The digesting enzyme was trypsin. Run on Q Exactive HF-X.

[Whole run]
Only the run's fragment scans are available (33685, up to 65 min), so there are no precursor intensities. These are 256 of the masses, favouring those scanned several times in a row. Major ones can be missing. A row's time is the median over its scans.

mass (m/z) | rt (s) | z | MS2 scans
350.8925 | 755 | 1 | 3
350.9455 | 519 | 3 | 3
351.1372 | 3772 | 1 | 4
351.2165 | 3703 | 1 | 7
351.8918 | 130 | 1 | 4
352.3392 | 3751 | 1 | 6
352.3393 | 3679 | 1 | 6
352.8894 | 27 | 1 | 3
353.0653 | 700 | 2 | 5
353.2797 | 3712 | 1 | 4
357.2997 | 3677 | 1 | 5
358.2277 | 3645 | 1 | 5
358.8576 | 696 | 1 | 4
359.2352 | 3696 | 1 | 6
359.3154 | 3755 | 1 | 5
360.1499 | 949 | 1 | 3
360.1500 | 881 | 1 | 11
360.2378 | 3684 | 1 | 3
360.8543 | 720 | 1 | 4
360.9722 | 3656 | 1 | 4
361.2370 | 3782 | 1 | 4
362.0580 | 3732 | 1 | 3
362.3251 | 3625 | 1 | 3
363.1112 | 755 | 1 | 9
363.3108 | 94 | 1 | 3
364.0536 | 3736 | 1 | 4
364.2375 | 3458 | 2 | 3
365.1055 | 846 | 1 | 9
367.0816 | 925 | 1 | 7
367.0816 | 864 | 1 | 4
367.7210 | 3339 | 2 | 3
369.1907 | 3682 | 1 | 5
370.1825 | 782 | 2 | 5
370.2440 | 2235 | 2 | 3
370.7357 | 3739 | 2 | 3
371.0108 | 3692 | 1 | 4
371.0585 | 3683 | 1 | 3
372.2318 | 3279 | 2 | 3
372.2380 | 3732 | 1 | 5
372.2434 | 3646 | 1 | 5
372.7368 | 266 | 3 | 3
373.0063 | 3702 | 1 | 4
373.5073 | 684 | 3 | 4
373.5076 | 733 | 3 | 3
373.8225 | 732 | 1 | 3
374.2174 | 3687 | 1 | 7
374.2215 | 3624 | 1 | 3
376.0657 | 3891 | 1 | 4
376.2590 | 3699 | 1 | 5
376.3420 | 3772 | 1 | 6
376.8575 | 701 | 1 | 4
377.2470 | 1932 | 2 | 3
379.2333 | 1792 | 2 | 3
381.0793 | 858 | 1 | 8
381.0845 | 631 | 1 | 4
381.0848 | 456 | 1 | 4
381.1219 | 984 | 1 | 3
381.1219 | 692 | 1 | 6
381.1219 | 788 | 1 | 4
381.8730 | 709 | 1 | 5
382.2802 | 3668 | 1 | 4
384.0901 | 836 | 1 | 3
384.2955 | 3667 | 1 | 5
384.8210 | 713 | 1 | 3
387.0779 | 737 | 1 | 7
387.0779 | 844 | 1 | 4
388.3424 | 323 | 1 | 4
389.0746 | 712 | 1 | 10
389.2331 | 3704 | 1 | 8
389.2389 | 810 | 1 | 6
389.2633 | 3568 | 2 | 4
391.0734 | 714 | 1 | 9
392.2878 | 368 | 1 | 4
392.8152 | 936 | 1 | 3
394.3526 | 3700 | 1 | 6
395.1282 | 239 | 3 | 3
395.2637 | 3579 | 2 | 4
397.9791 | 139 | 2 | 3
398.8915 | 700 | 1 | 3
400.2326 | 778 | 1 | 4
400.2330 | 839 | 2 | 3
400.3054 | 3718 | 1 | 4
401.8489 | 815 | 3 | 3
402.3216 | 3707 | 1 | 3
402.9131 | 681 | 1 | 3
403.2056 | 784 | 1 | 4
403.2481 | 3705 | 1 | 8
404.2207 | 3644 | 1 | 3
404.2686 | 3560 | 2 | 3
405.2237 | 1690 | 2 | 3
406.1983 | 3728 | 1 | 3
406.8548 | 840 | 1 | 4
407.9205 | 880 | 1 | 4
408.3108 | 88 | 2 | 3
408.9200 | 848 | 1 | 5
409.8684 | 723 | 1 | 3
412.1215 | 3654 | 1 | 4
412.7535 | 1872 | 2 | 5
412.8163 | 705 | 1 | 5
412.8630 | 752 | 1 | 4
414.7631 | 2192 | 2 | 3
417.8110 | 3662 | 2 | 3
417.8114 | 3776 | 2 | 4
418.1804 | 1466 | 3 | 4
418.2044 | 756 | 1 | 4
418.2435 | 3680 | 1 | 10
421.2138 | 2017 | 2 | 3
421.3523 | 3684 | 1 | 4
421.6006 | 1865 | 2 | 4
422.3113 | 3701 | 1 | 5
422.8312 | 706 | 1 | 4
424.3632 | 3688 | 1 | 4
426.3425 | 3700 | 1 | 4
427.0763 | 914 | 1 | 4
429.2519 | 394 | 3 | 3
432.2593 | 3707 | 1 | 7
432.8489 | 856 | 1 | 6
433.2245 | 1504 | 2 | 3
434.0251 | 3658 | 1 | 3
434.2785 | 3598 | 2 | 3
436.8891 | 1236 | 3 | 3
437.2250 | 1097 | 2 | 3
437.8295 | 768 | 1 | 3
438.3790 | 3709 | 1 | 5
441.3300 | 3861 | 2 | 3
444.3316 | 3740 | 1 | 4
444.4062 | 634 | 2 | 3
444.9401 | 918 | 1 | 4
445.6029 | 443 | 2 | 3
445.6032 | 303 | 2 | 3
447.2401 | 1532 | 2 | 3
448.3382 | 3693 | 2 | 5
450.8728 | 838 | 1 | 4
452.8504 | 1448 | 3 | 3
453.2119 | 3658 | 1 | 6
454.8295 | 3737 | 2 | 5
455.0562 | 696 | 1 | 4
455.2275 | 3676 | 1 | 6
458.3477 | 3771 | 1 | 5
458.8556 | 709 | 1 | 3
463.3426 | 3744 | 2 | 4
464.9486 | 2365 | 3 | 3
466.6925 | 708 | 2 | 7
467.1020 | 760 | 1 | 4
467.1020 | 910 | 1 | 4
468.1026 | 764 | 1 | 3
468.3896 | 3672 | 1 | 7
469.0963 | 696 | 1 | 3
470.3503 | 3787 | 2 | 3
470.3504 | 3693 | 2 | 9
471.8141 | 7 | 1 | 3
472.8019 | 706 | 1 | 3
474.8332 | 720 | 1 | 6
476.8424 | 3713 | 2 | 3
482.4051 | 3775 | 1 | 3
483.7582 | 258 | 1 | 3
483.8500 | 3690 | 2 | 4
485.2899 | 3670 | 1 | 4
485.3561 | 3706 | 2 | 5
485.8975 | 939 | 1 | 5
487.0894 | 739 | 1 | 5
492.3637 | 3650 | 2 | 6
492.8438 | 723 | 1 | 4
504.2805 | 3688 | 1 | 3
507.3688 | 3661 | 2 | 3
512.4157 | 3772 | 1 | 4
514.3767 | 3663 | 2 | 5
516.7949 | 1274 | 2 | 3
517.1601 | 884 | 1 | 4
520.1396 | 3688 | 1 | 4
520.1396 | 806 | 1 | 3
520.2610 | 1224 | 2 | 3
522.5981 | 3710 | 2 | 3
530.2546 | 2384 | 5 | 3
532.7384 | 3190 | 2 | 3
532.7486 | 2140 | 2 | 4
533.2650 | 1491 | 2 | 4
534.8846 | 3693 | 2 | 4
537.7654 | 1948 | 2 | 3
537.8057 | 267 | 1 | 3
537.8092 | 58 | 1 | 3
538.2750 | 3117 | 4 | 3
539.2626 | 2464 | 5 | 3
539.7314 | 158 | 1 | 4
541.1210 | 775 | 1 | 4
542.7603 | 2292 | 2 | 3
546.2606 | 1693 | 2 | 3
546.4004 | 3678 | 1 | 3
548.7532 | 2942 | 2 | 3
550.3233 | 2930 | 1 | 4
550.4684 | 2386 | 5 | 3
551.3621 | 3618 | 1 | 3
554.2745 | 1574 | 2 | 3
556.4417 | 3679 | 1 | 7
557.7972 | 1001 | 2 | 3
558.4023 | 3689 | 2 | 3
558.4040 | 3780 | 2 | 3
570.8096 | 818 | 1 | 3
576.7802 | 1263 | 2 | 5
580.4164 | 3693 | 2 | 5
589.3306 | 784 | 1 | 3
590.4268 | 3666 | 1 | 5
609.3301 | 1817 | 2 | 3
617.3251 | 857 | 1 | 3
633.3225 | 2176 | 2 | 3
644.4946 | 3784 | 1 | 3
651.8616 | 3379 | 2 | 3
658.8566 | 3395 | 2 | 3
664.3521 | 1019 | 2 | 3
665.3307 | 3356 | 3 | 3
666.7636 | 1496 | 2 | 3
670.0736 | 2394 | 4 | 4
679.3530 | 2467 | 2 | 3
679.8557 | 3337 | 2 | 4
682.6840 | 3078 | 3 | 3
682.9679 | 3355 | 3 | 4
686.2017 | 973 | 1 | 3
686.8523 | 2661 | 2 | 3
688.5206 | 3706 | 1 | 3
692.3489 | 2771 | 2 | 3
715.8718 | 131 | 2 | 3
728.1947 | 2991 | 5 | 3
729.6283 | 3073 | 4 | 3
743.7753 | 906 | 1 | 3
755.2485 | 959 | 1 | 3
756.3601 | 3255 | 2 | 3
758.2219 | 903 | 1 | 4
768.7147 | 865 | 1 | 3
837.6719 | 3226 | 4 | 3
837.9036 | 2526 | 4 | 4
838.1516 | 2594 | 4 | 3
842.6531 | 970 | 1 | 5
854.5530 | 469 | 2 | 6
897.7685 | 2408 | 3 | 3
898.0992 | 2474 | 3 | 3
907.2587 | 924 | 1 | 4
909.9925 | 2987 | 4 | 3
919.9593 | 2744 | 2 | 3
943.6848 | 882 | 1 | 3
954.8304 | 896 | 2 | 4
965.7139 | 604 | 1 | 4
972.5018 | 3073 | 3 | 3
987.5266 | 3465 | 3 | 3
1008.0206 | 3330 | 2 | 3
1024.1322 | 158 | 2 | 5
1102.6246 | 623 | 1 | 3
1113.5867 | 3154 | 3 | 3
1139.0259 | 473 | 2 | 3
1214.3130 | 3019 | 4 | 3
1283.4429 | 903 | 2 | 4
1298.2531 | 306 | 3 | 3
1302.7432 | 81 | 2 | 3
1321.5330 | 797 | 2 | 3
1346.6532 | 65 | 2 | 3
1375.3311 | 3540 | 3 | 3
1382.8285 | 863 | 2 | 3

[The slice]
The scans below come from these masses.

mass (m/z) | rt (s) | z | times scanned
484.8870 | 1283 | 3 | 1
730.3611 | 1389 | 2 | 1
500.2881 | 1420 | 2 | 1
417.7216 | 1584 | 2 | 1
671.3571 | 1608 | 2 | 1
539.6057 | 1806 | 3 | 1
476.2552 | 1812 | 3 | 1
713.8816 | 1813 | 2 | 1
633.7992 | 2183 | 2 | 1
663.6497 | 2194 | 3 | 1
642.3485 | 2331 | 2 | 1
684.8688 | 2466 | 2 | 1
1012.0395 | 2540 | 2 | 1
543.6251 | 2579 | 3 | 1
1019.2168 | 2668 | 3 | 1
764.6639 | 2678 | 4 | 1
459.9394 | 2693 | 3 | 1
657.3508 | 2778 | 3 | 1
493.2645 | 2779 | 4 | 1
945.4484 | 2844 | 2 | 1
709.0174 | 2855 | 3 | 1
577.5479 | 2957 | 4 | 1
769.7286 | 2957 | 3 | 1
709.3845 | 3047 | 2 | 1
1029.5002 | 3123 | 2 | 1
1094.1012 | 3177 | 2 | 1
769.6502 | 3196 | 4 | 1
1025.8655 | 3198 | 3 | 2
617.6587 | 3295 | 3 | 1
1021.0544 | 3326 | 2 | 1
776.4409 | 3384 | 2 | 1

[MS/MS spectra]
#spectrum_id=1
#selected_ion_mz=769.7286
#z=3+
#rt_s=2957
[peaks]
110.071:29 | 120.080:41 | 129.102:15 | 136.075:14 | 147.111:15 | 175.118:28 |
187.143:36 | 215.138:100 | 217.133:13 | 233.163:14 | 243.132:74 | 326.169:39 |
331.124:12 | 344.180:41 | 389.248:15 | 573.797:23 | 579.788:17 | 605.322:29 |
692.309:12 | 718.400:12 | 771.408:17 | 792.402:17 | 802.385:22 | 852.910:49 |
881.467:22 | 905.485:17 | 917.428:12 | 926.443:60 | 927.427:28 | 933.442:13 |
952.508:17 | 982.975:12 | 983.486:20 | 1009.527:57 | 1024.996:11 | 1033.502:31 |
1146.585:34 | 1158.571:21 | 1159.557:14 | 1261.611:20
Candidate sequences: {"ALDAHNIGIPFPQMDVHLYR": "60%", "something else": "40%"}
Fragment annotation: 120.080: Imm-F | 110.071: Imm-H | 175.118: y1 | 802.385: b15-NH3²⁺ | 1158.571: y9 | 792.402: b8 | 579.788: y9²⁺ | 905.485: b9 | 136.075: Imm-Y

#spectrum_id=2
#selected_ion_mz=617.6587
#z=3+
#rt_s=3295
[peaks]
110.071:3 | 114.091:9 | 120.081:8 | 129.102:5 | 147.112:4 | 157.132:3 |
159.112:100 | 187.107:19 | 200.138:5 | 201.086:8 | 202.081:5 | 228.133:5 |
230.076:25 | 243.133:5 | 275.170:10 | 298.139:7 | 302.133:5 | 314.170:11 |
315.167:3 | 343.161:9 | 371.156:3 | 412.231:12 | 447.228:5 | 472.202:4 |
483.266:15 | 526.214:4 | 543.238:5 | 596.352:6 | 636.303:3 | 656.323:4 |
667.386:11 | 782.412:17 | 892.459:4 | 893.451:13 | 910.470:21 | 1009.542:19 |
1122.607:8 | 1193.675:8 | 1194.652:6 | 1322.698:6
Candidate sequences: {"SVDNIEALVQDAIAHGAK": "99%"}
Fragment annotation: 159.112: a2 | 230.076: int(DN) | 910.470: y9 | 1009.542: y10 | 187.107: b2 | 782.412: y8 | 483.266: y5 | 893.451: y9-NH3 | 412.231: y4 | 314.170: int(IEA) | 667.386: y7 | 275.170: y3 | 343.161: int(DNI) | 201.086: int(EA) | 596.352: y6 | 1322.698: y13 | 302.133: b3 | 129.102: y1-H2O | 228.133: int(NI) | 447.228: y9-NH3²⁺ | 243.133: int(IE) | 202.081: int(DN-CO) | 200.138: y2-H2O | 892.459: y9-H2O | 147.112: y1 | 472.202: int(DNIE) | 110.071: Imm-H

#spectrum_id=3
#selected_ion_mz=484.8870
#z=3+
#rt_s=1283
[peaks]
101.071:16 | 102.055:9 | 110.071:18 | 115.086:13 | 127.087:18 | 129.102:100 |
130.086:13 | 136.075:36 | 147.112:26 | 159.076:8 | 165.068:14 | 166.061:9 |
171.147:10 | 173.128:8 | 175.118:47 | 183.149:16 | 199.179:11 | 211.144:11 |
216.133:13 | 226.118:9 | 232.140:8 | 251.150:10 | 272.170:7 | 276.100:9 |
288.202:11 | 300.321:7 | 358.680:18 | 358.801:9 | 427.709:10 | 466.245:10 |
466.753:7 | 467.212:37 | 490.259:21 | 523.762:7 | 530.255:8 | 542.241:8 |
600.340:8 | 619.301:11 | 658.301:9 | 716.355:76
Candidate sequences: {"M[+15.9949]QMDSKPESLDR": "90%", "MQM[+15.9949]DSKPESLDR": "5%"}
Fragment annotation (top candidate): 716.355: y6 | 175.118: y1 | 490.259: y4 | 358.680: y6²⁺ | 101.071: Imm-Q | 619.301: y5 | 466.245: y8²⁺ | 276.100: b2 | 102.055: Imm-E | 542.241: int(PESLD) | 523.762: y9²⁺

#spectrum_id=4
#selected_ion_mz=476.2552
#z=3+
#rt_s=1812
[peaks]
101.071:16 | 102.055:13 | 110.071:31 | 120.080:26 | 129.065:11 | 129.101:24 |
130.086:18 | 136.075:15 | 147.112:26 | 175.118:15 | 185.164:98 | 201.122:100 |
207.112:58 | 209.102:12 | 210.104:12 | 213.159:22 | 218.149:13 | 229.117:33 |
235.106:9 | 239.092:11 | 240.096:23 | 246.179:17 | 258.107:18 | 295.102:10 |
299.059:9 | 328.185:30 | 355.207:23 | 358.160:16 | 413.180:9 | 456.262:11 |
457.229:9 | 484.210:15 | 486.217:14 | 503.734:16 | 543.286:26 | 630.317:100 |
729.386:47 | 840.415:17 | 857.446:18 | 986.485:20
Candidate sequences: {"LVDIEQVSSTHAK": "99%"}
Fragment annotation: 201.122: y2-NH3 | 630.317: y6 | 185.164: a2 | 729.386: y7 | 229.117: int(DI) | 110.071: Imm-H | 328.185: b3 | 147.112: y1 | 543.286: y5 | 129.101: y1-H2O | 240.096: int(EQ-H2O) | 355.207: y3 | 213.159: b2 | 986.485: y9 | 258.107: int(EQ) | 130.086: y1-NH3 | 857.446: y8 | 840.415: y8-NH3 | 101.071: Imm-Q | 358.160: int(DIE) | 486.217: int(DIEQ) | 102.055: Imm-E | 218.149: y2 | 209.102: int(HA) | 457.229: int(VDIE)

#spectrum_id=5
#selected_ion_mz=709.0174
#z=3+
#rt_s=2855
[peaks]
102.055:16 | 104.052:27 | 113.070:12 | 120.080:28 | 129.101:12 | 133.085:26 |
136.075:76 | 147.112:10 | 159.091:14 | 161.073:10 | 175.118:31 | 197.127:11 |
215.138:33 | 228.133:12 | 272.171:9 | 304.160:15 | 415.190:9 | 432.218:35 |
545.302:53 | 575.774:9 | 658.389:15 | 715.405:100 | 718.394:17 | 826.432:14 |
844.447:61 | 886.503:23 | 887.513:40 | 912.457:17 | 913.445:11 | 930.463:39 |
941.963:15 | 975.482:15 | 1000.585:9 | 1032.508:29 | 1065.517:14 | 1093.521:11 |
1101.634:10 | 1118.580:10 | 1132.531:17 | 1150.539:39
Candidate sequences: {"EITRPEFGYGMEGLLQER": "99%"}
Fragment annotation: 715.405: y6 | 136.075: Imm-Y | 844.447: y7 | 545.302: y4 | 930.463: b8 | 1150.539: b10 | 432.218: y3 | 215.138: a2 | 175.118: y1 | 1032.508: y9 | 120.080: Imm-F | 104.052: Imm-M | 1132.531: b10-H2O | 912.457: b8-H2O | 102.055: a1 | 658.389: y5 | 304.160: y2 | 975.482: y8 | 941.963: y16²⁺ | 826.432: y7-H2O | 913.445: b8-NH3 | 1093.521: b9 | 415.190: y3-NH3 | 575.774: b10²⁺

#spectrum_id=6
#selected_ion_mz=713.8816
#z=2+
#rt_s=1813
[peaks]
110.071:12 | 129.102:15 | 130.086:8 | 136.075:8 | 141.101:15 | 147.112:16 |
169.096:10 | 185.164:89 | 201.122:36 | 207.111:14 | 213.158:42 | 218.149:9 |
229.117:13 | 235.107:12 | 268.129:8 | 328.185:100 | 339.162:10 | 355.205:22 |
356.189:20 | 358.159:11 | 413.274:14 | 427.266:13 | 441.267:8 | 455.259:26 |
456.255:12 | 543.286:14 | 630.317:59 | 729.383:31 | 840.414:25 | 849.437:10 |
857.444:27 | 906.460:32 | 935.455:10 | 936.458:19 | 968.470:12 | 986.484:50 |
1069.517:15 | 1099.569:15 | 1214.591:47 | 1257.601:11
The same neutral mass as scan 4, in a different charge state and at about the same time. Shared peaks include scan 4's y1, y2, y3, y5, y6, y7, y8 and y9.
Candidate sequences: {"LVDIEQVSSTHAK": "99%"}
Fragment annotation: 328.185: b3 | 185.164: a2 | 630.317: y6 | 986.484: y9 | 1214.591: y11 | 213.158: b2 | 201.122: y2-NH3 | 729.383: y7 | 857.444: y8 | 840.414: y8-NH3 | 355.205: y3 | 356.189: y7-H2O²⁺ | 147.112: y1 | 129.102: y1-H2O | 1099.569: y10 | 413.274: a4 | 543.286: y5 | 229.117: int(DI) | 456.255: y4 | 968.470: y9-H2O | 110.071: Imm-H | 358.159: int(DIE) | 218.149: y2 | 130.086: y1-NH3 | 441.267: b4
Looks chimeric with: APSTYGGGLSVSSSR (2+), giving 169.096: b2 | 849.437: y9 | 906.460: y10 | 1069.517: y11 | 1257.601: y13

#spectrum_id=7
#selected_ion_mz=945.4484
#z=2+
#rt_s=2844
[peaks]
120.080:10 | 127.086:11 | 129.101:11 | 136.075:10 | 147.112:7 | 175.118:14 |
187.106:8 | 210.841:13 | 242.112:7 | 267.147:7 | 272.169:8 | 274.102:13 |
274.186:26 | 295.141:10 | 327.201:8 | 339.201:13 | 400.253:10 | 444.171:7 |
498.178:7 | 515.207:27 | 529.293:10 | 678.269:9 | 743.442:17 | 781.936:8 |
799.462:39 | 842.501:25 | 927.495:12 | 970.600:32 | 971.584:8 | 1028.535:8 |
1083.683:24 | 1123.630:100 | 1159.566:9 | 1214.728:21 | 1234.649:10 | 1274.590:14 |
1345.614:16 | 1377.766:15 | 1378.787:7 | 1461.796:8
Candidate sequences: {"SADASLADMNDPSLLDVR": "90%"}
Fragment annotation: 799.462: y7 | 274.186: y2 | 175.118: y1 | 1274.590: y11 | 274.102: b3 | 1159.566: y10 | 1028.535: y9

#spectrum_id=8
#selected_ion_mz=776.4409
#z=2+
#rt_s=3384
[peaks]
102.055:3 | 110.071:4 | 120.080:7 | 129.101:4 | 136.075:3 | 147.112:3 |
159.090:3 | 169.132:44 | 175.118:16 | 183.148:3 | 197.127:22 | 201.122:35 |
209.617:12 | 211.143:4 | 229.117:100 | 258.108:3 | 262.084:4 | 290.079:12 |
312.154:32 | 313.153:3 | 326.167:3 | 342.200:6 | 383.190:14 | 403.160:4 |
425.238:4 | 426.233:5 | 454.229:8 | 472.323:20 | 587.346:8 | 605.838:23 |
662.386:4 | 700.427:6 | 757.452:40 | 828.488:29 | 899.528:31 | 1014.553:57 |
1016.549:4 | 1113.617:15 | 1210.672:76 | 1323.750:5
Candidate sequences: {"VEIPVDAAGIDALLR": "99%"}
Fragment annotation: 229.117: b2 | 1210.672: y12 | 1014.553: y10 | 169.132: int(PV-CO) | 757.452: y7 | 201.122: a2 | 312.154: int(PVD) | 899.528: y9 | 828.488: y8 | 605.838: y12²⁺ | 197.127: int(PV) | 472.323: y4 | 175.118: y1 | 1113.617: y11 | 383.190: int(PVDA) | 454.229: int(PVDAA) | 587.346: y5 | 700.427: y6 | 342.200: b3 | 1323.750: y13 | 662.386: y13²⁺ | 211.143: int(IP) | 425.238: int(IPVD) | 102.055: Imm-E | 258.108: int(DAA) | 183.148: int(IP-CO)

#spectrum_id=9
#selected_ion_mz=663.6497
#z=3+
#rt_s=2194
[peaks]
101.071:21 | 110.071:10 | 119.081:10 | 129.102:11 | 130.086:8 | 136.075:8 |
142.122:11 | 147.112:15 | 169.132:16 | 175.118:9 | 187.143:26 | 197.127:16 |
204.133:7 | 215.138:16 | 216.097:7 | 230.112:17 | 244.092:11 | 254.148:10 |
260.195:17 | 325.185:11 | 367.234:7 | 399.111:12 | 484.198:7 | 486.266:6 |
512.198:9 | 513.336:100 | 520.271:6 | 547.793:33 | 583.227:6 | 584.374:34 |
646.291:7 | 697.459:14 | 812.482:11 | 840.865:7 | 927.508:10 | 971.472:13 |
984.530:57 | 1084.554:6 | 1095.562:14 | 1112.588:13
Candidate sequences: {"LPVNTWHDYDVETNTGK": "60%", "something else": "40%"}
Fragment annotation: 147.112: y1 | 129.102: y1-H2O | 110.071: Imm-H | 136.075: Imm-Y | 130.086: y1-NH3 | 204.133: y2 | 520.271: y5
Looks chimeric with: ITQGDDLAPGVLK (2+), giving 215.138: b2 | 260.195: y2 | 513.336: y5 | 584.374: y6 | 697.459: y7 | 927.508: y9 | 984.530: y10 | 1112.588: y11

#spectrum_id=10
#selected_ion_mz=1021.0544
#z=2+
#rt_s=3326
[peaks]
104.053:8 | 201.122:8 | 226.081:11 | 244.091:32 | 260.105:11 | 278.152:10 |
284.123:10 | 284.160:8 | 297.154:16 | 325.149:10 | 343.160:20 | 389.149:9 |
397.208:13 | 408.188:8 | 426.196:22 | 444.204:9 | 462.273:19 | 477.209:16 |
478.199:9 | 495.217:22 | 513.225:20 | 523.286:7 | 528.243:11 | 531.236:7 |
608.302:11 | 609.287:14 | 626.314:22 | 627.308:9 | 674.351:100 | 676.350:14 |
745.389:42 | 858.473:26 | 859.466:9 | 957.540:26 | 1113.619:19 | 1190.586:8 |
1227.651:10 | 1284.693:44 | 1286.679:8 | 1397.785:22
Candidate sequences: {"ENVTSIIGNGVVLAPDALMK": "99%"}
Fragment annotation: 674.351: y6 | 1284.693: y13 | 745.389: y7 | 244.091: b2 | 957.540: y9 | 858.473: y8 | 1397.785: y14 | 626.314: b6-H2O | 426.196: b4-H2O | 343.160: b3 | 513.225: b5-H2O | 462.273: y4 | 1113.619: y11 | 397.208: int(LAPD) | 528.243: int(PDALM) | 226.081: b2-H2O | 325.149: b3-H2O | 278.152: y2 | 284.123: int(APD) | 444.204: b4 | 104.053: Imm-M | 201.122: int(VT) | 531.236: b5

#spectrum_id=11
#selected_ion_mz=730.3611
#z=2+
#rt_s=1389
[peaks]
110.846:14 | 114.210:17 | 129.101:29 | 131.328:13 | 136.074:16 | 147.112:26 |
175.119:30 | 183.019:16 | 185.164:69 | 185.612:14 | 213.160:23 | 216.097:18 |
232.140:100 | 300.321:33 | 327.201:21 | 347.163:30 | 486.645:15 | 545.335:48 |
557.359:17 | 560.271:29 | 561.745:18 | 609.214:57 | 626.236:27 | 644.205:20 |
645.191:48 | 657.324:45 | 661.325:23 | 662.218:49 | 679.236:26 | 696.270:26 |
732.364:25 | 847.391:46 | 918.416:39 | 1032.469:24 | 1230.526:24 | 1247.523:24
Candidate sequences: {"LVNTNADATAAAN[+0.9840]GR": "99%"}
Fragment annotation: 232.140: y2 | 185.164: a2 | 847.391: y9 | 918.416: y10 | 347.163: y3 | 175.119: y1 | 560.271: y6 | 732.364: y8 | 1230.526: y13-NH3 | 1032.469: y11 | 213.160: b2 | 661.325: y7 | 327.201: b3 | 216.097: int(NT)

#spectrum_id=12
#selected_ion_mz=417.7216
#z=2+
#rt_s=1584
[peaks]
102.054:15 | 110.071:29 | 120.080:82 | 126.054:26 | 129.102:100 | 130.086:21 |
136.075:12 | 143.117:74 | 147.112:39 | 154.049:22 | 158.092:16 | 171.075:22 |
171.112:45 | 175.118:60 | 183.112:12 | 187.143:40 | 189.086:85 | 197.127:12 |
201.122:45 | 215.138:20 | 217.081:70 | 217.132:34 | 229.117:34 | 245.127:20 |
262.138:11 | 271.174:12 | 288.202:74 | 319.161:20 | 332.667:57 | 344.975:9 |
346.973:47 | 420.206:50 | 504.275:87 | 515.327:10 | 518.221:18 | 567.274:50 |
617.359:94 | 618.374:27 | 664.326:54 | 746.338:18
Candidate sequences: {"VAPFTGDK": "99%"}
Fragment annotation: 129.102: y1-H2O | 120.080: Imm-F | 143.117: a2 | 332.667: y6²⁺ | 664.326: y6 | 420.206: y4 | 567.274: y5 | 171.112: b2 | 147.112: y1 | 130.086: y1-NH3 | 319.161: y3 | 518.221: int(PFTGD) | 262.138: y2

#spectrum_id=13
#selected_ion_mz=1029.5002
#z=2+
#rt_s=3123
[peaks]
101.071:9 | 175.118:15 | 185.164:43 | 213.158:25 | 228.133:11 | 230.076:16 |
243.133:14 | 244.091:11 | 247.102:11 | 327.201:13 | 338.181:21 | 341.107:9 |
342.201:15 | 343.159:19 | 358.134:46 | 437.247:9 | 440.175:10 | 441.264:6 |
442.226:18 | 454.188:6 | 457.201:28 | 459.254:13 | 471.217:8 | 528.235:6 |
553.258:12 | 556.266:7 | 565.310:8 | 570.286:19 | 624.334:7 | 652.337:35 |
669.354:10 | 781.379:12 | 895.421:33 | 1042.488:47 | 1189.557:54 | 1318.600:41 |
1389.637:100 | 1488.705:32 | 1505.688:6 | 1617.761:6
Candidate sequences: {"VINDQVAEFFNESQVYR": "99%"}
Fragment annotation: 1389.637: y11 | 1189.557: y9 | 1042.488: y8 | 358.134: int(NDQ) | 185.164: a2 | 1318.600: y10 | 652.337: y5 | 895.421: y7 | 1488.705: y12 | 457.201: int(NDQV) | 213.158: b2 | 338.181: y2 | 570.286: b5 | 343.159: int(IND) | 442.226: b4 | 230.076: int(ND) | 175.118: y1 | 327.201: b3 | 553.258: b5-NH3 | 781.379: y6 | 244.091: int(DQ) | 228.133: int(IN) | 669.354: b6 | 437.247: y3 | 101.071: Imm-Q | 565.310: y4 | 471.217: int(INDQ)

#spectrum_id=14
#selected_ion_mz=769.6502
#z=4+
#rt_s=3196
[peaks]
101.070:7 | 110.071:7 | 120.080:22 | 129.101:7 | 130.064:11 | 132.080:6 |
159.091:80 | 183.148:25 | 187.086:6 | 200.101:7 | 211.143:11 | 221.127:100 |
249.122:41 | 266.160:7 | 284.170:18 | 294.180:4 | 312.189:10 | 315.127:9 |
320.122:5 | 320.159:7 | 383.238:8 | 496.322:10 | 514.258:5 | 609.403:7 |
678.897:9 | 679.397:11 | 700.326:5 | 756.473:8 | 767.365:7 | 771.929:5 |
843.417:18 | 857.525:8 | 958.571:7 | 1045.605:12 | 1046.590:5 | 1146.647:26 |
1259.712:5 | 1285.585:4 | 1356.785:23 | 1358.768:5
Candidate sequences: {"TFAQDLTDQKGDNVWPITSTTFILVHK": "99%"}
Fragment annotation: 221.127: a2 | 159.091: Imm-W | 249.122: b2 | 1146.647: y10 | 183.148: int(PI-CO) | 1356.785: y12 | 120.080: Imm-F | 284.170: y2 | 1045.605: y9 | 211.143: int(PI) | 679.397: y12²⁺ isotope | 496.322: y4 | 312.189: int(PIT) | 315.127: int(AQD) | 678.897: y12²⁺ | 756.473: y6 | 857.525: y7 | 383.238: y3 | 320.159: b3 | 266.160: y2-H2O | 767.365: b14²⁺ | 101.070: Imm-Q | 200.101: int(AQ) | 129.101: y1-H2O | 609.403: y5 | 110.071: Imm-H | 958.571: y8 | 1259.712: y11 | 771.929: y13²⁺ | 294.180: int(PIT-H2O)

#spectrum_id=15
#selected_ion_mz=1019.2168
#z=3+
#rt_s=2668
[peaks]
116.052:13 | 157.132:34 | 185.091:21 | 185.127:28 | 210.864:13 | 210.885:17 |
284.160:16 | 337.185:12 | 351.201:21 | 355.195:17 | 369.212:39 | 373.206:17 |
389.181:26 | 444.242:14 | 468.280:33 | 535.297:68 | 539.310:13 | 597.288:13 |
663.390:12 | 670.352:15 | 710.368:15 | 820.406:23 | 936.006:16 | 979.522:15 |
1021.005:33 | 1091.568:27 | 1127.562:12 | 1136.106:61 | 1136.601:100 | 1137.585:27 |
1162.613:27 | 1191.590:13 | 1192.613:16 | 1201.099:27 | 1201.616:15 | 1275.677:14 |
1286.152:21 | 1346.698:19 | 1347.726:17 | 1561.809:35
Candidate sequences: {"AITTVAVEPTDSPVISQALAGEELKPGPHK": "90%"}
Fragment annotation: 1136.601: y22²⁺ isotope | 535.297: y5 | 1136.106: y22²⁺ | 369.212: b4-H2O | 1561.809: y15 | 157.132: a2 | 468.280: b5-H2O | 185.127: b2 | 1162.613: y11 | 1091.568: y10 | 185.091: int(SP) | 373.206: int(TTVA) | 284.160: int(SPV) | 936.006: y18²⁺ | 979.522: y19²⁺ | 1275.677: y12 | 539.310: b6-H2O | 1191.590: y23-H2O²⁺ | 1127.562: y22-NH3²⁺ | 663.390: y6

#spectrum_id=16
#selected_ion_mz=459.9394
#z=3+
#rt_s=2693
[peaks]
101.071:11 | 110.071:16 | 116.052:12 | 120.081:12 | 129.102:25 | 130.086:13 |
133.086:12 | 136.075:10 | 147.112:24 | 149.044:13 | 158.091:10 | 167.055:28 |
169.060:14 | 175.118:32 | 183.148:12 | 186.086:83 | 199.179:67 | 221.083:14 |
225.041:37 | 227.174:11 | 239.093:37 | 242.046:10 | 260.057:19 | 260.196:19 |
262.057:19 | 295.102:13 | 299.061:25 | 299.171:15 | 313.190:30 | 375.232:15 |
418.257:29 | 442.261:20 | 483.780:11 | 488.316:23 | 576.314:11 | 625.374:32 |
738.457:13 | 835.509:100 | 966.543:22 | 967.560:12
Candidate sequences: {"LLGQMPLHISLR": "99%"}
Fragment annotation: 835.509: y7 | 186.086: int(GQ) | 199.179: a2 | 625.374: y5 | 175.118: y1 | 313.190: y5²⁺ | 418.257: y7²⁺ | 488.316: y4 | 966.543: y8 | 110.071: Imm-H | 299.171: int(LGQ) | 375.232: y3 | 738.457: y6 | 101.071: Imm-Q | 483.780: y8²⁺ | 576.314: y10²⁺ | 227.174: b2 | 158.091: y1-NH3

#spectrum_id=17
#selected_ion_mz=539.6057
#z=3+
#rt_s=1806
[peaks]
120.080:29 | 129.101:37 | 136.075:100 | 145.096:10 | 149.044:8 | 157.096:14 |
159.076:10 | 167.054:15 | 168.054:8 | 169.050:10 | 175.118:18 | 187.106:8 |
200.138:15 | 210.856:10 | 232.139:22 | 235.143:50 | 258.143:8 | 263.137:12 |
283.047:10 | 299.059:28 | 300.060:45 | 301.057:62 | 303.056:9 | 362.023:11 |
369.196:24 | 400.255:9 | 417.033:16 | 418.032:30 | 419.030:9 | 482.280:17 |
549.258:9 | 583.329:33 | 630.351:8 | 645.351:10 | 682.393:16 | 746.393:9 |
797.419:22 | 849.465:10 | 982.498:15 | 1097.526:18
Candidate sequences: {"VYTGVDGQDVTLHGR": "99%"}
Fragment annotation: 136.075: Imm-Y | 235.143: a2 | 129.101: int(GV-CO) | 583.329: y5 | 369.196: y3 | 797.419: y7 | 232.139: y2 | 175.118: y1 | 1097.526: y10 | 482.280: y4 | 682.393: y6 | 982.498: y9 | 157.096: int(GV) | 263.137: b2 | 159.076: int(TG) | 258.143: int(TGV)

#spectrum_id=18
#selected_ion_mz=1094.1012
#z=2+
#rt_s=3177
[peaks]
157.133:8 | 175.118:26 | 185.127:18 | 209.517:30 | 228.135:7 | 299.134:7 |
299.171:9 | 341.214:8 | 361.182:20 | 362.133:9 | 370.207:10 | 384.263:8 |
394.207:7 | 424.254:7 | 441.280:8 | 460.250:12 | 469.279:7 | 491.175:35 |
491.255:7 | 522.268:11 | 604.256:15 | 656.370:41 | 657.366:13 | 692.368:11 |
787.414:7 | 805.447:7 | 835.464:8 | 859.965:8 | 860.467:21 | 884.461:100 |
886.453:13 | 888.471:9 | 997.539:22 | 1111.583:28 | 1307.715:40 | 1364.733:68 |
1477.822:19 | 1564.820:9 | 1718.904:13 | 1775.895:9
Candidate sequences: {"AIVGAGPGSLGPVNLPMPVVADR": "99%"}
Fragment annotation: 884.461: y8 | 1364.733: y13 | 656.370: y6 | 1307.715: y12 | 1111.583: y10 | 175.118: y1 | 997.539: y9 | 361.182: y3 | 1477.822: y14 | 185.127: b2 | 1718.904: y17 | 460.250: y4 | 692.368: b9-H2O | 888.471: y18²⁺ | 341.214: b4 | 859.965: y17²⁺ | 157.133: a2 | 441.280: a6 | 424.254: int(PVNL) | 805.447: b10-H2O | 228.135: int(NL) | 299.134: int(GPGS) | 469.279: b6 | 787.414: y7

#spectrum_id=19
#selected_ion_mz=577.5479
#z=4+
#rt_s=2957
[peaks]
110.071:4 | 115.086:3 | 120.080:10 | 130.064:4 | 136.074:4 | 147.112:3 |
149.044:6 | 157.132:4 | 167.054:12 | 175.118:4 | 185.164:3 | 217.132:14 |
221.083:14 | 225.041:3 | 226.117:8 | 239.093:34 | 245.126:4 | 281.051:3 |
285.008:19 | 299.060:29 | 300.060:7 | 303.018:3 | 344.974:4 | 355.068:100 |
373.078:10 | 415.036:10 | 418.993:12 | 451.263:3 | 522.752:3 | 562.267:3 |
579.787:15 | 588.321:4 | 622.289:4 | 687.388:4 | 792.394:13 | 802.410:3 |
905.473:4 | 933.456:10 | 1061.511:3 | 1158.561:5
Candidate sequences: {"ALDAHNIGIPFPQMDVHLYR": "99%"}
Fragment annotation: 579.787: y9²⁺ | 792.394: b8 | 933.456: y7 | 120.080: Imm-F | 1158.561: y9 | 687.388: y5 | 588.321: y4 | 905.473: b9 | 110.071: Imm-H | 136.074: Imm-Y | 622.289: b6 | 175.118: y1 | 157.132: a2 | 1061.511: y8 | 522.752: y8-NH3²⁺ | 451.263: y3 | 802.410: y6

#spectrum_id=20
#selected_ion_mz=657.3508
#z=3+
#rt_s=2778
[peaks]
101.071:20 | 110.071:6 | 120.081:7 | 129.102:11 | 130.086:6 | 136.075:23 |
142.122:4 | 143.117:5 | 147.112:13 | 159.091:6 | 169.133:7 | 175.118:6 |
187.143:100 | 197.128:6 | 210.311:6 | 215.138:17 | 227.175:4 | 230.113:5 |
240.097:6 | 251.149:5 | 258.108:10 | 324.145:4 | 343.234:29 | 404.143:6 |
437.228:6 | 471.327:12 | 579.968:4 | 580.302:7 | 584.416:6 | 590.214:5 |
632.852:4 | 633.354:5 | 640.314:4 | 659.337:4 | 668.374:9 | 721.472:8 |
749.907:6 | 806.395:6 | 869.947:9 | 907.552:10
Candidate sequences: {"TIQEYADEIWHIKPVK": "99%"}
Fragment annotation: 187.143: a2 | 343.234: y3 | 136.075: Imm-Y | 101.071: Imm-Q | 215.138: b2 | 147.112: y1 | 471.327: y4 | 129.102: y1-H2O | 258.108: int(QE) | 907.552: y7 | 869.947: y14-NH3²⁺ | 668.374: y11²⁺ | 721.472: y6 | 584.416: y5 | 749.907: y12²⁺ | 197.128: b2-H2O | 130.086: y1-NH3 | 437.228: int(IWH) | 110.071: Imm-H | 240.097: int(QE-H2O) | 159.091: Imm-W | 633.354: y10²⁺ isotope | 230.113: int(QE-CO) | 251.149: int(HI) | 632.852: y10²⁺ | 324.145: int(WH)

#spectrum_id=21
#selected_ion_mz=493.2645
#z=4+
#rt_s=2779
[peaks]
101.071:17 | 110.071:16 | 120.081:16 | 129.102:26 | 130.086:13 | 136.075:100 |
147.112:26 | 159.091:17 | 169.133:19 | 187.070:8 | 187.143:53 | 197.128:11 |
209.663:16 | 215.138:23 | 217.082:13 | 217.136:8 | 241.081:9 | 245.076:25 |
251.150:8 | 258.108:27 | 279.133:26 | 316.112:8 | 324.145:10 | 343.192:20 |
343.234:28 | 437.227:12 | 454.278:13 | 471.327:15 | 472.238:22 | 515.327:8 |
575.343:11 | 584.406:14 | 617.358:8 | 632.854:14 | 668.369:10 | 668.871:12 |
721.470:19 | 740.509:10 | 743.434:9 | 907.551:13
The same neutral mass as scan 20, at another charge and at about the same time. The peaks in common include that scan's y1, y3, y4, y5, y6, y7, y10²⁺ and y11²⁺.
Candidate sequences: {"TIQEYADEIWHIKPVK": "99%"}
Fragment annotation: 136.075: Imm-Y | 187.143: a2 | 343.234: y3 | 258.108: int(QE) | 147.112: y1 | 129.102: y1-H2O | 245.076: int(DE) | 215.138: b2 | 472.238: b4 | 343.192: b3 | 721.470: y6 | 101.071: Imm-Q | 159.091: Imm-W | 110.071: Imm-H | 471.327: y4 | 632.854: y10²⁺ | 584.406: y5 | 130.086: y1-NH3 | 907.551: y7 | 217.082: int(DE-CO) | 454.278: y7²⁺ | 437.227: int(IWH) | 668.871: y11²⁺ isotope | 575.343: y9²⁺ | 197.128: b2-H2O | 668.369: y11²⁺ | 324.145: int(WH) | 251.150: int(HI) | 187.070: int(AD) | 316.112: int(ADE)

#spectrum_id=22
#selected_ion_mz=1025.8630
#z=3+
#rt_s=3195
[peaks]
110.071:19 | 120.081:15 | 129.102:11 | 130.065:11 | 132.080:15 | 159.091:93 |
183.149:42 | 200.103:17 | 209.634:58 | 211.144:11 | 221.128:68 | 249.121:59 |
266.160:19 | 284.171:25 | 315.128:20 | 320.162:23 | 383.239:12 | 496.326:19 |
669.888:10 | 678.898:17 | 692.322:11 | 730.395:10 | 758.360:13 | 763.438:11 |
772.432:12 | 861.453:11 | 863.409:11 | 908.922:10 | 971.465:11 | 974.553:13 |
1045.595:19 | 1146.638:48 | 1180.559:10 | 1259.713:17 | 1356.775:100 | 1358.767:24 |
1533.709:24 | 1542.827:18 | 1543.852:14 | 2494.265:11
The same neutral mass as scan 14, in a different charge state and at about the same time. The peaks in common include that scan's y2, y3, y4, y9, y10, y11, y12 and y12²⁺.
Candidate sequences: {"TFAQDLTDQKGDNVWPITSTTFILVHK": "90%"}
Fragment annotation: 1356.775: y12 | 159.091: Imm-W | 221.128: a2 | 249.121: b2 | 1146.638: y10 | 183.149: int(PI-CO) | 284.171: y2 | 1533.709: b14 | 320.162: b3 | 315.128: int(AQD) | 266.160: y2-H2O | 1045.595: y9 | 496.326: y4 | 110.071: Imm-H | 678.898: y12²⁺ | 1259.713: y11 | 200.103: int(AQ) | 120.081: Imm-F | 758.360: b14-H2O²⁺ | 383.239: y3 | 129.102: y1-H2O | 211.144: int(PI) | 763.438: y13-NH3²⁺ | 669.888: y12-H2O²⁺ | 908.922: b16²⁺

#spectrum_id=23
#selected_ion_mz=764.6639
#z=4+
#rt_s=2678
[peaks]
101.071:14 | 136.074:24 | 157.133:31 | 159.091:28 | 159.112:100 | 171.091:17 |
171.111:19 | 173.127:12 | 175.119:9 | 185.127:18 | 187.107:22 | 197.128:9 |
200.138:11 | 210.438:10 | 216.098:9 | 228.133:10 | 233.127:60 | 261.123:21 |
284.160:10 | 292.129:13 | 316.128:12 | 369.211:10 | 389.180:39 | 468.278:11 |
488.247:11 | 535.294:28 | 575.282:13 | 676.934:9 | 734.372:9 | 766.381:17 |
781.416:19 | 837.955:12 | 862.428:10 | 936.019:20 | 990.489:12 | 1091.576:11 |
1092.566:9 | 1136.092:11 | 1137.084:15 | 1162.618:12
Same neutral mass as scan 15, in a different charge state and at about the same time. The peaks in common include that scan's b2, y5, y10, y11, y18²⁺ and y22²⁺.
Candidate sequences: {"AITTVAVEPTDSPVISQALAGEELKPGPHK": "90%"}
Fragment annotation: 157.133: a2 | 535.294: y5 | 936.019: y18²⁺ | 781.416: y15²⁺ | 185.127: b2 | 101.071: Imm-Q | 1162.618: y11 | 837.955: y16²⁺ | 468.278: b5-H2O | 1091.576: y10 | 1136.092: y22²⁺ | 369.211: b4-H2O | 284.160: int(SPV)

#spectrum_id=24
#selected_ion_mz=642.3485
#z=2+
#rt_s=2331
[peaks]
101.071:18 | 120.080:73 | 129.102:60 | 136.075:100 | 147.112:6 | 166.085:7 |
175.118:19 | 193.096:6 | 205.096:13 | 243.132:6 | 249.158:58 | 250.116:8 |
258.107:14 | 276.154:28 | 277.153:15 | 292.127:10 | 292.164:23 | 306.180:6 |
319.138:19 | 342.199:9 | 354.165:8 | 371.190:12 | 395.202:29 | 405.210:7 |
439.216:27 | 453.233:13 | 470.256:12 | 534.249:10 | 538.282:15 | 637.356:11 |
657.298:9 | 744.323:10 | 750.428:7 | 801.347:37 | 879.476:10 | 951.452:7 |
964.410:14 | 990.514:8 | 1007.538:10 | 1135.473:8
Candidate sequences: {"LYQEIVVYKE": "99%"}
Fragment annotation: 136.075: Imm-Y | 249.158: a2 | 276.154: y2 | 439.216: y3 | 292.164: int(YK) | 101.071: Imm-Q | 538.282: y4 | 277.153: b2 | 258.107: int(QE) | 470.256: int(QEIV) | 371.190: int(QEI) | 637.356: y5 | 292.127: int(YQ) | 879.476: y7 | 1007.538: y8 | 534.249: b4 | 342.199: int(EIV) | 990.514: b8-H2O | 750.428: y6 | 405.210: b3 | 243.132: int(EI)

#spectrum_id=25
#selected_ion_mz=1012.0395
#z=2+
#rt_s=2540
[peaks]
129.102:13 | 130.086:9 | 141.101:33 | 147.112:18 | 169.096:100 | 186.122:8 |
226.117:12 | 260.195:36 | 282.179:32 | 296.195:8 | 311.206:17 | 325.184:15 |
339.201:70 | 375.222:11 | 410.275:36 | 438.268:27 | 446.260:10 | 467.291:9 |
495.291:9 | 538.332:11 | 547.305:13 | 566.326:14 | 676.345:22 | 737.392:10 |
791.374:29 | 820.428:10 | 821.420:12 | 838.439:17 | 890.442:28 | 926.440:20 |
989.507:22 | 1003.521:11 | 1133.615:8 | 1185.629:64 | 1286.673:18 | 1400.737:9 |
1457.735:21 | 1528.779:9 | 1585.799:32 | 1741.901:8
Candidate sequences: {"PAIGVGAGNTPVVVDETADIK": "99%"}
Fragment annotation: 169.096: b2 | 339.201: b4 | 1185.629: y11 | 260.195: y2 | 410.275: a5 | 141.101: a2 | 282.179: b3 | 1585.799: y16 | 791.374: y7 | 890.442: y8 | 438.268: b5 | 989.507: y9 | 676.345: y6 | 1457.735: y14 | 1286.673: y12 | 147.112: y1 | 311.206: a4 | 838.439: b10 | 566.326: b7 | 547.305: y5 | 129.102: y1-H2O | 821.420: b10-NH3 | 375.222: y3 | 538.332: a7 | 1003.521: p-NH3²⁺ | 820.428: b10-H2O | 446.260: y4 | 737.392: b9 | 1528.779: y15 | 467.291: a6 | 130.086: y1-NH3 | 495.291: b6 | 1741.901: y18 | 1133.615: b13 | 296.195: int(PVV)

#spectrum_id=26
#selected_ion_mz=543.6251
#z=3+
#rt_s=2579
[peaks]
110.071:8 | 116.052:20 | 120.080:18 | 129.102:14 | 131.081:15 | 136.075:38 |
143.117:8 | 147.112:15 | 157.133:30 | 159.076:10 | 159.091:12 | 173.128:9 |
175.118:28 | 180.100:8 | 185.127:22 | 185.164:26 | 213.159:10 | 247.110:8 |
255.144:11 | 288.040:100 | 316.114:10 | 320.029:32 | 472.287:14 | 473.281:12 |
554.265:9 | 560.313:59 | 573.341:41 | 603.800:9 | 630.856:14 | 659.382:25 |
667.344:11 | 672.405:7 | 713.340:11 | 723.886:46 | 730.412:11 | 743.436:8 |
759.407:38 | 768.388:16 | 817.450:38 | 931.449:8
Candidate sequences: {"VIGQDEAVSAVSNAIR": "99%"}
Fragment annotation: 560.313: y5 | 817.450: y8 | 175.118: y1 | 185.164: a2 | 659.382: y6 | 473.281: y4 | 730.412: y7 | 713.340: b7 | 316.114: int(DEA) | 213.159: b2

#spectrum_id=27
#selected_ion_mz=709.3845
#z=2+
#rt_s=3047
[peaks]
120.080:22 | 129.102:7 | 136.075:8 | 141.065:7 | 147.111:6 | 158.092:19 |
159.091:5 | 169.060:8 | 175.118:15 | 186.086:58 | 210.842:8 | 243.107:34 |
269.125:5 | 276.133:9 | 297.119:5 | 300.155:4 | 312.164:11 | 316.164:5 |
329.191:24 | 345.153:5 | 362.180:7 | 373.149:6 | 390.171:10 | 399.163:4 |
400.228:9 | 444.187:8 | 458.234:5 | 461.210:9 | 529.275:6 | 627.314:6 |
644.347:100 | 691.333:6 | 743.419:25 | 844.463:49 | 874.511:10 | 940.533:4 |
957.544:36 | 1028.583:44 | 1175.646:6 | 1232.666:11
Candidate sequences: {"NAGFALTVPFAPGR": "99%"}
Fragment annotation: 644.347: y6 | 186.086: b2 | 844.463: y8 | 1028.583: y10 | 957.544: y9 | 243.107: b3 | 743.419: y7 | 329.191: y3 | 120.080: Imm-F | 158.092: a2 | 175.118: y1 | 312.164: y3-NH3 | 1232.666: y12 | 390.171: b4 | 461.210: b5 | 276.133: int(AGF) | 400.228: y4 | 444.187: b5-NH3 | 169.060: b2-NH3 | 362.180: a4 | 1175.646: y11 | 373.149: b4-NH3 | 627.314: y6-NH3 | 316.164: int(PFA)

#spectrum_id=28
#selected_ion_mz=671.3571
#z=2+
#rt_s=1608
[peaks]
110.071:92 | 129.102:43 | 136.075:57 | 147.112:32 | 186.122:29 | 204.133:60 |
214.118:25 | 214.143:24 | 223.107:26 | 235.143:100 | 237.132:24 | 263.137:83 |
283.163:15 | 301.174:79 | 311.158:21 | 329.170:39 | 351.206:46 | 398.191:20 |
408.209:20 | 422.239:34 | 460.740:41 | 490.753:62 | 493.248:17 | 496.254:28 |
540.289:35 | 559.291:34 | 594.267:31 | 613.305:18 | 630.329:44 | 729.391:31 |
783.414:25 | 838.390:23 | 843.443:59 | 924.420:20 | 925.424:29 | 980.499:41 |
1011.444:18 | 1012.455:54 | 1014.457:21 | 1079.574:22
Candidate sequences: {"YVVHNVAHAFGK": "99%"}
Fragment annotation: 235.143: a2 | 110.071: Imm-H | 263.137: b2 | 490.753: y9²⁺ | 204.133: y2 | 843.443: y8 | 136.075: Imm-Y | 351.206: y3 | 630.329: y6 | 129.102: y1-H2O | 980.499: y9 | 460.740: b8²⁺ | 540.289: y10²⁺ | 422.239: y4 | 559.291: y5 | 147.112: y1 | 729.391: y7 | 186.122: y2-H2O | 496.254: b9²⁺ | 783.414: b7 | 214.118: int(NV) | 237.132: int(VH) | 1079.574: y10 | 613.305: b5

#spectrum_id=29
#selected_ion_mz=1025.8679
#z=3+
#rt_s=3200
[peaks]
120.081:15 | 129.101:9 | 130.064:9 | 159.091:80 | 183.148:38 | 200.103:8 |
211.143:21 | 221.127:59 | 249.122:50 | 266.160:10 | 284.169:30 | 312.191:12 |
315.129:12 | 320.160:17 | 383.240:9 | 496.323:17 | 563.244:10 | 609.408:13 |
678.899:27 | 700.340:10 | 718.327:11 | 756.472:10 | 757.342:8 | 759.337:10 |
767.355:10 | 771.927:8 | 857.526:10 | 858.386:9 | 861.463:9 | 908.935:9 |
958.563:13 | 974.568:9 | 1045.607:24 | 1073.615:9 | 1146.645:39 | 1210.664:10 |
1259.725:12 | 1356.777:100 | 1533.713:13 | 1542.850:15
The same neutral mass as scan 14, in a different charge state and at about the same time. The peaks in common include scan 14's y7, y8, y9, y10, y11, y12, y12²⁺ and y13²⁺.
Candidate sequences: {"TFAQDLTDQKGDNVWPITSTTFILVHK": "99%"}
Fragment annotation: 1356.777: y12 | 159.091: Imm-W | 221.127: a2 | 249.122: b2 | 1146.645: y10 | 183.148: int(PI-CO) | 284.169: y2 | 678.899: y12²⁺ | 1045.607: y9 | 211.143: int(PI) | 496.323: y4 | 320.160: b3 | 120.081: Imm-F | 1542.850: y13 | 1533.713: b14 | 609.408: y5 | 958.563: y8 | 1259.725: y11 | 312.191: int(PIT) | 315.129: int(AQD) | 767.355: b14²⁺ | 756.472: y6 | 563.244: b5 | 266.160: y2-H2O | 857.526: y7 | 383.240: y3 | 129.101: y1-H2O | 908.935: b16²⁺ | 200.103: int(AQ) | 771.927: y13²⁺

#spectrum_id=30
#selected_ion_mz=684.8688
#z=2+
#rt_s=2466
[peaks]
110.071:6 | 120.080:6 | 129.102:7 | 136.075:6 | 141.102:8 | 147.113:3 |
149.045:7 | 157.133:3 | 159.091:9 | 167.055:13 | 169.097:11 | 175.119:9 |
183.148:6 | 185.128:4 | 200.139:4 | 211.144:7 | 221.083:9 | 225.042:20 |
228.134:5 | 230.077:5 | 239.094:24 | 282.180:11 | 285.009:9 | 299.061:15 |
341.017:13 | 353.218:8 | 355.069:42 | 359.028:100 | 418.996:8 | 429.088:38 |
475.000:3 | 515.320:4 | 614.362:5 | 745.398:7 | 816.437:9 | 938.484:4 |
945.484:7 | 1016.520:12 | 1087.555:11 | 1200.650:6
Candidate sequences: {"APLAAEAMGITAPR": "99%"}
Fragment annotation: 1016.520: y10 | 169.097: b2 | 282.180: b3 | 1087.555: y11 | 816.437: y8 | 175.119: y1 | 141.102: a2 | 353.218: b4 | 945.484: y9 | 745.398: y7 | 1200.650: y12 | 614.362: y6

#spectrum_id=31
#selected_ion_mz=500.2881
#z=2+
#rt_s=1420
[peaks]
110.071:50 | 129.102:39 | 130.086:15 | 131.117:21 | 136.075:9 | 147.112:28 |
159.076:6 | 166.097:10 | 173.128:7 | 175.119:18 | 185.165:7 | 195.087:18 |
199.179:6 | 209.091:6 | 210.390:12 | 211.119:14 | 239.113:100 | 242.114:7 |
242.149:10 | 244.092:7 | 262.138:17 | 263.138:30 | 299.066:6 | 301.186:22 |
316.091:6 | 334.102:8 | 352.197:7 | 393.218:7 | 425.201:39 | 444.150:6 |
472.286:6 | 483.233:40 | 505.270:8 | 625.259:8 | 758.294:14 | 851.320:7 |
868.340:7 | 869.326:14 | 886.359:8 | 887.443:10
Candidate sequences: {"LTHLYAPGK": "90%"}
Fragment annotation: 110.071: Imm-H | 129.102: y1-H2O | 147.112: y1 | 301.186: y3 | 130.086: y1-NH3 | 136.075: Imm-Y | 393.218: y7²⁺ | 352.197: b3

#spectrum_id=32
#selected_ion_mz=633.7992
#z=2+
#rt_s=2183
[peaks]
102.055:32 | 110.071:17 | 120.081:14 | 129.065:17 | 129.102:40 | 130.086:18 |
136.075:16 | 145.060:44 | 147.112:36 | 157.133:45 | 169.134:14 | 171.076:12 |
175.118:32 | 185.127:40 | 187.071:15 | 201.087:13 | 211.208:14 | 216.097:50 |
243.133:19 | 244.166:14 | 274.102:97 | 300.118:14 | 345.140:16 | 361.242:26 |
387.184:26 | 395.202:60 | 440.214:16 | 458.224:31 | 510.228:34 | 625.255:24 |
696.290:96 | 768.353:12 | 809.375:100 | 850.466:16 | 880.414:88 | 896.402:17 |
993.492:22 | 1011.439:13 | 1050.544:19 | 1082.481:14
Candidate sequences: {"SGELAIADDYGR": "99%"}
Fragment annotation: 809.375: y7 | 274.102: b3 | 696.290: y6 | 880.414: y8 | 395.202: y3 | 157.133: int(LA-CO) | 145.060: b2 | 185.127: int(LA) | 510.228: y4 | 102.055: Imm-E | 175.118: y1 | 458.224: b5 | 387.184: b4 | 625.255: y5 | 993.492: y9 | 243.133: int(EL) | 136.075: Imm-Y | 440.214: b5-H2O | 187.071: int(GE)

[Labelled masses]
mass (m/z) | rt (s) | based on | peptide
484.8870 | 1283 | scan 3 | M[+15.9949]QMDSKPESLDR (site uncertain)
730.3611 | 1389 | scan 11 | LVNTNADATAAAN[+0.9840]GR
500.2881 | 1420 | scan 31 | LTHLYAPGK
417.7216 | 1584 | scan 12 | VAPFTGDK
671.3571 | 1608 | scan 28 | YVVHNVAHAFGK
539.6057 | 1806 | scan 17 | VYTGVDGQDVTLHGR
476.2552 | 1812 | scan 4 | LVDIEQVSSTHAK
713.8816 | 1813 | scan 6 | LVDIEQVSSTHAK
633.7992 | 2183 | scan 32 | SGELAIADDYGR
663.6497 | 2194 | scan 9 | LPVNTWHDYDVETNTGK (uncertain)
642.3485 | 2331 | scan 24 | LYQEIVVYKE
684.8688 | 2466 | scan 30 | APLAAEAMGITAPR
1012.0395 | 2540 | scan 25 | PAIGVGAGNTPVVVDETADIK
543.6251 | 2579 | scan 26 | VIGQDEAVSAVSNAIR
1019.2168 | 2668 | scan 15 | AITTVAVEPTDSPVISQALAGEELKPGPHK
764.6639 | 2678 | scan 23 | AITTVAVEPTDSPVISQALAGEELKPGPHK
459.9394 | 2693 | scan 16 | LLGQMPLHISLR
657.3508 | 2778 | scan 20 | TIQEYADEIWHIKPVK
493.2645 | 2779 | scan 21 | TIQEYADEIWHIKPVK
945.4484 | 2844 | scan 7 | SADASLADMNDPSLLDVR
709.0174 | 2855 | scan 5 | EITRPEFGYGMEGLLQER
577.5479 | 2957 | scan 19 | ALDAHNIGIPFPQMDVHLYR
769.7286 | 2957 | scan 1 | ALDAHNIGIPFPQMDVHLYR (uncertain)
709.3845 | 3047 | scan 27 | NAGFALTVPFAPGR
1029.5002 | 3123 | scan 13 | VINDQVAEFFNESQVYR
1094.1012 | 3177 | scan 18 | AIVGAGPGSLGPVNLPMPVVADR
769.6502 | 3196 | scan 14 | TFAQDLTDQKGDNVWPITSTTFILVHK
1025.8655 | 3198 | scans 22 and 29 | TFAQDLTDQKGDNVWPITSTTFILVHK
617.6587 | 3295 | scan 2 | SVDNIEALVQDAIAHGAK
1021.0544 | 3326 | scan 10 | ENVTSIIGNGVVLAPDALMK
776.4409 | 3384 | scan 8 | VEIPVDAAGIDALLR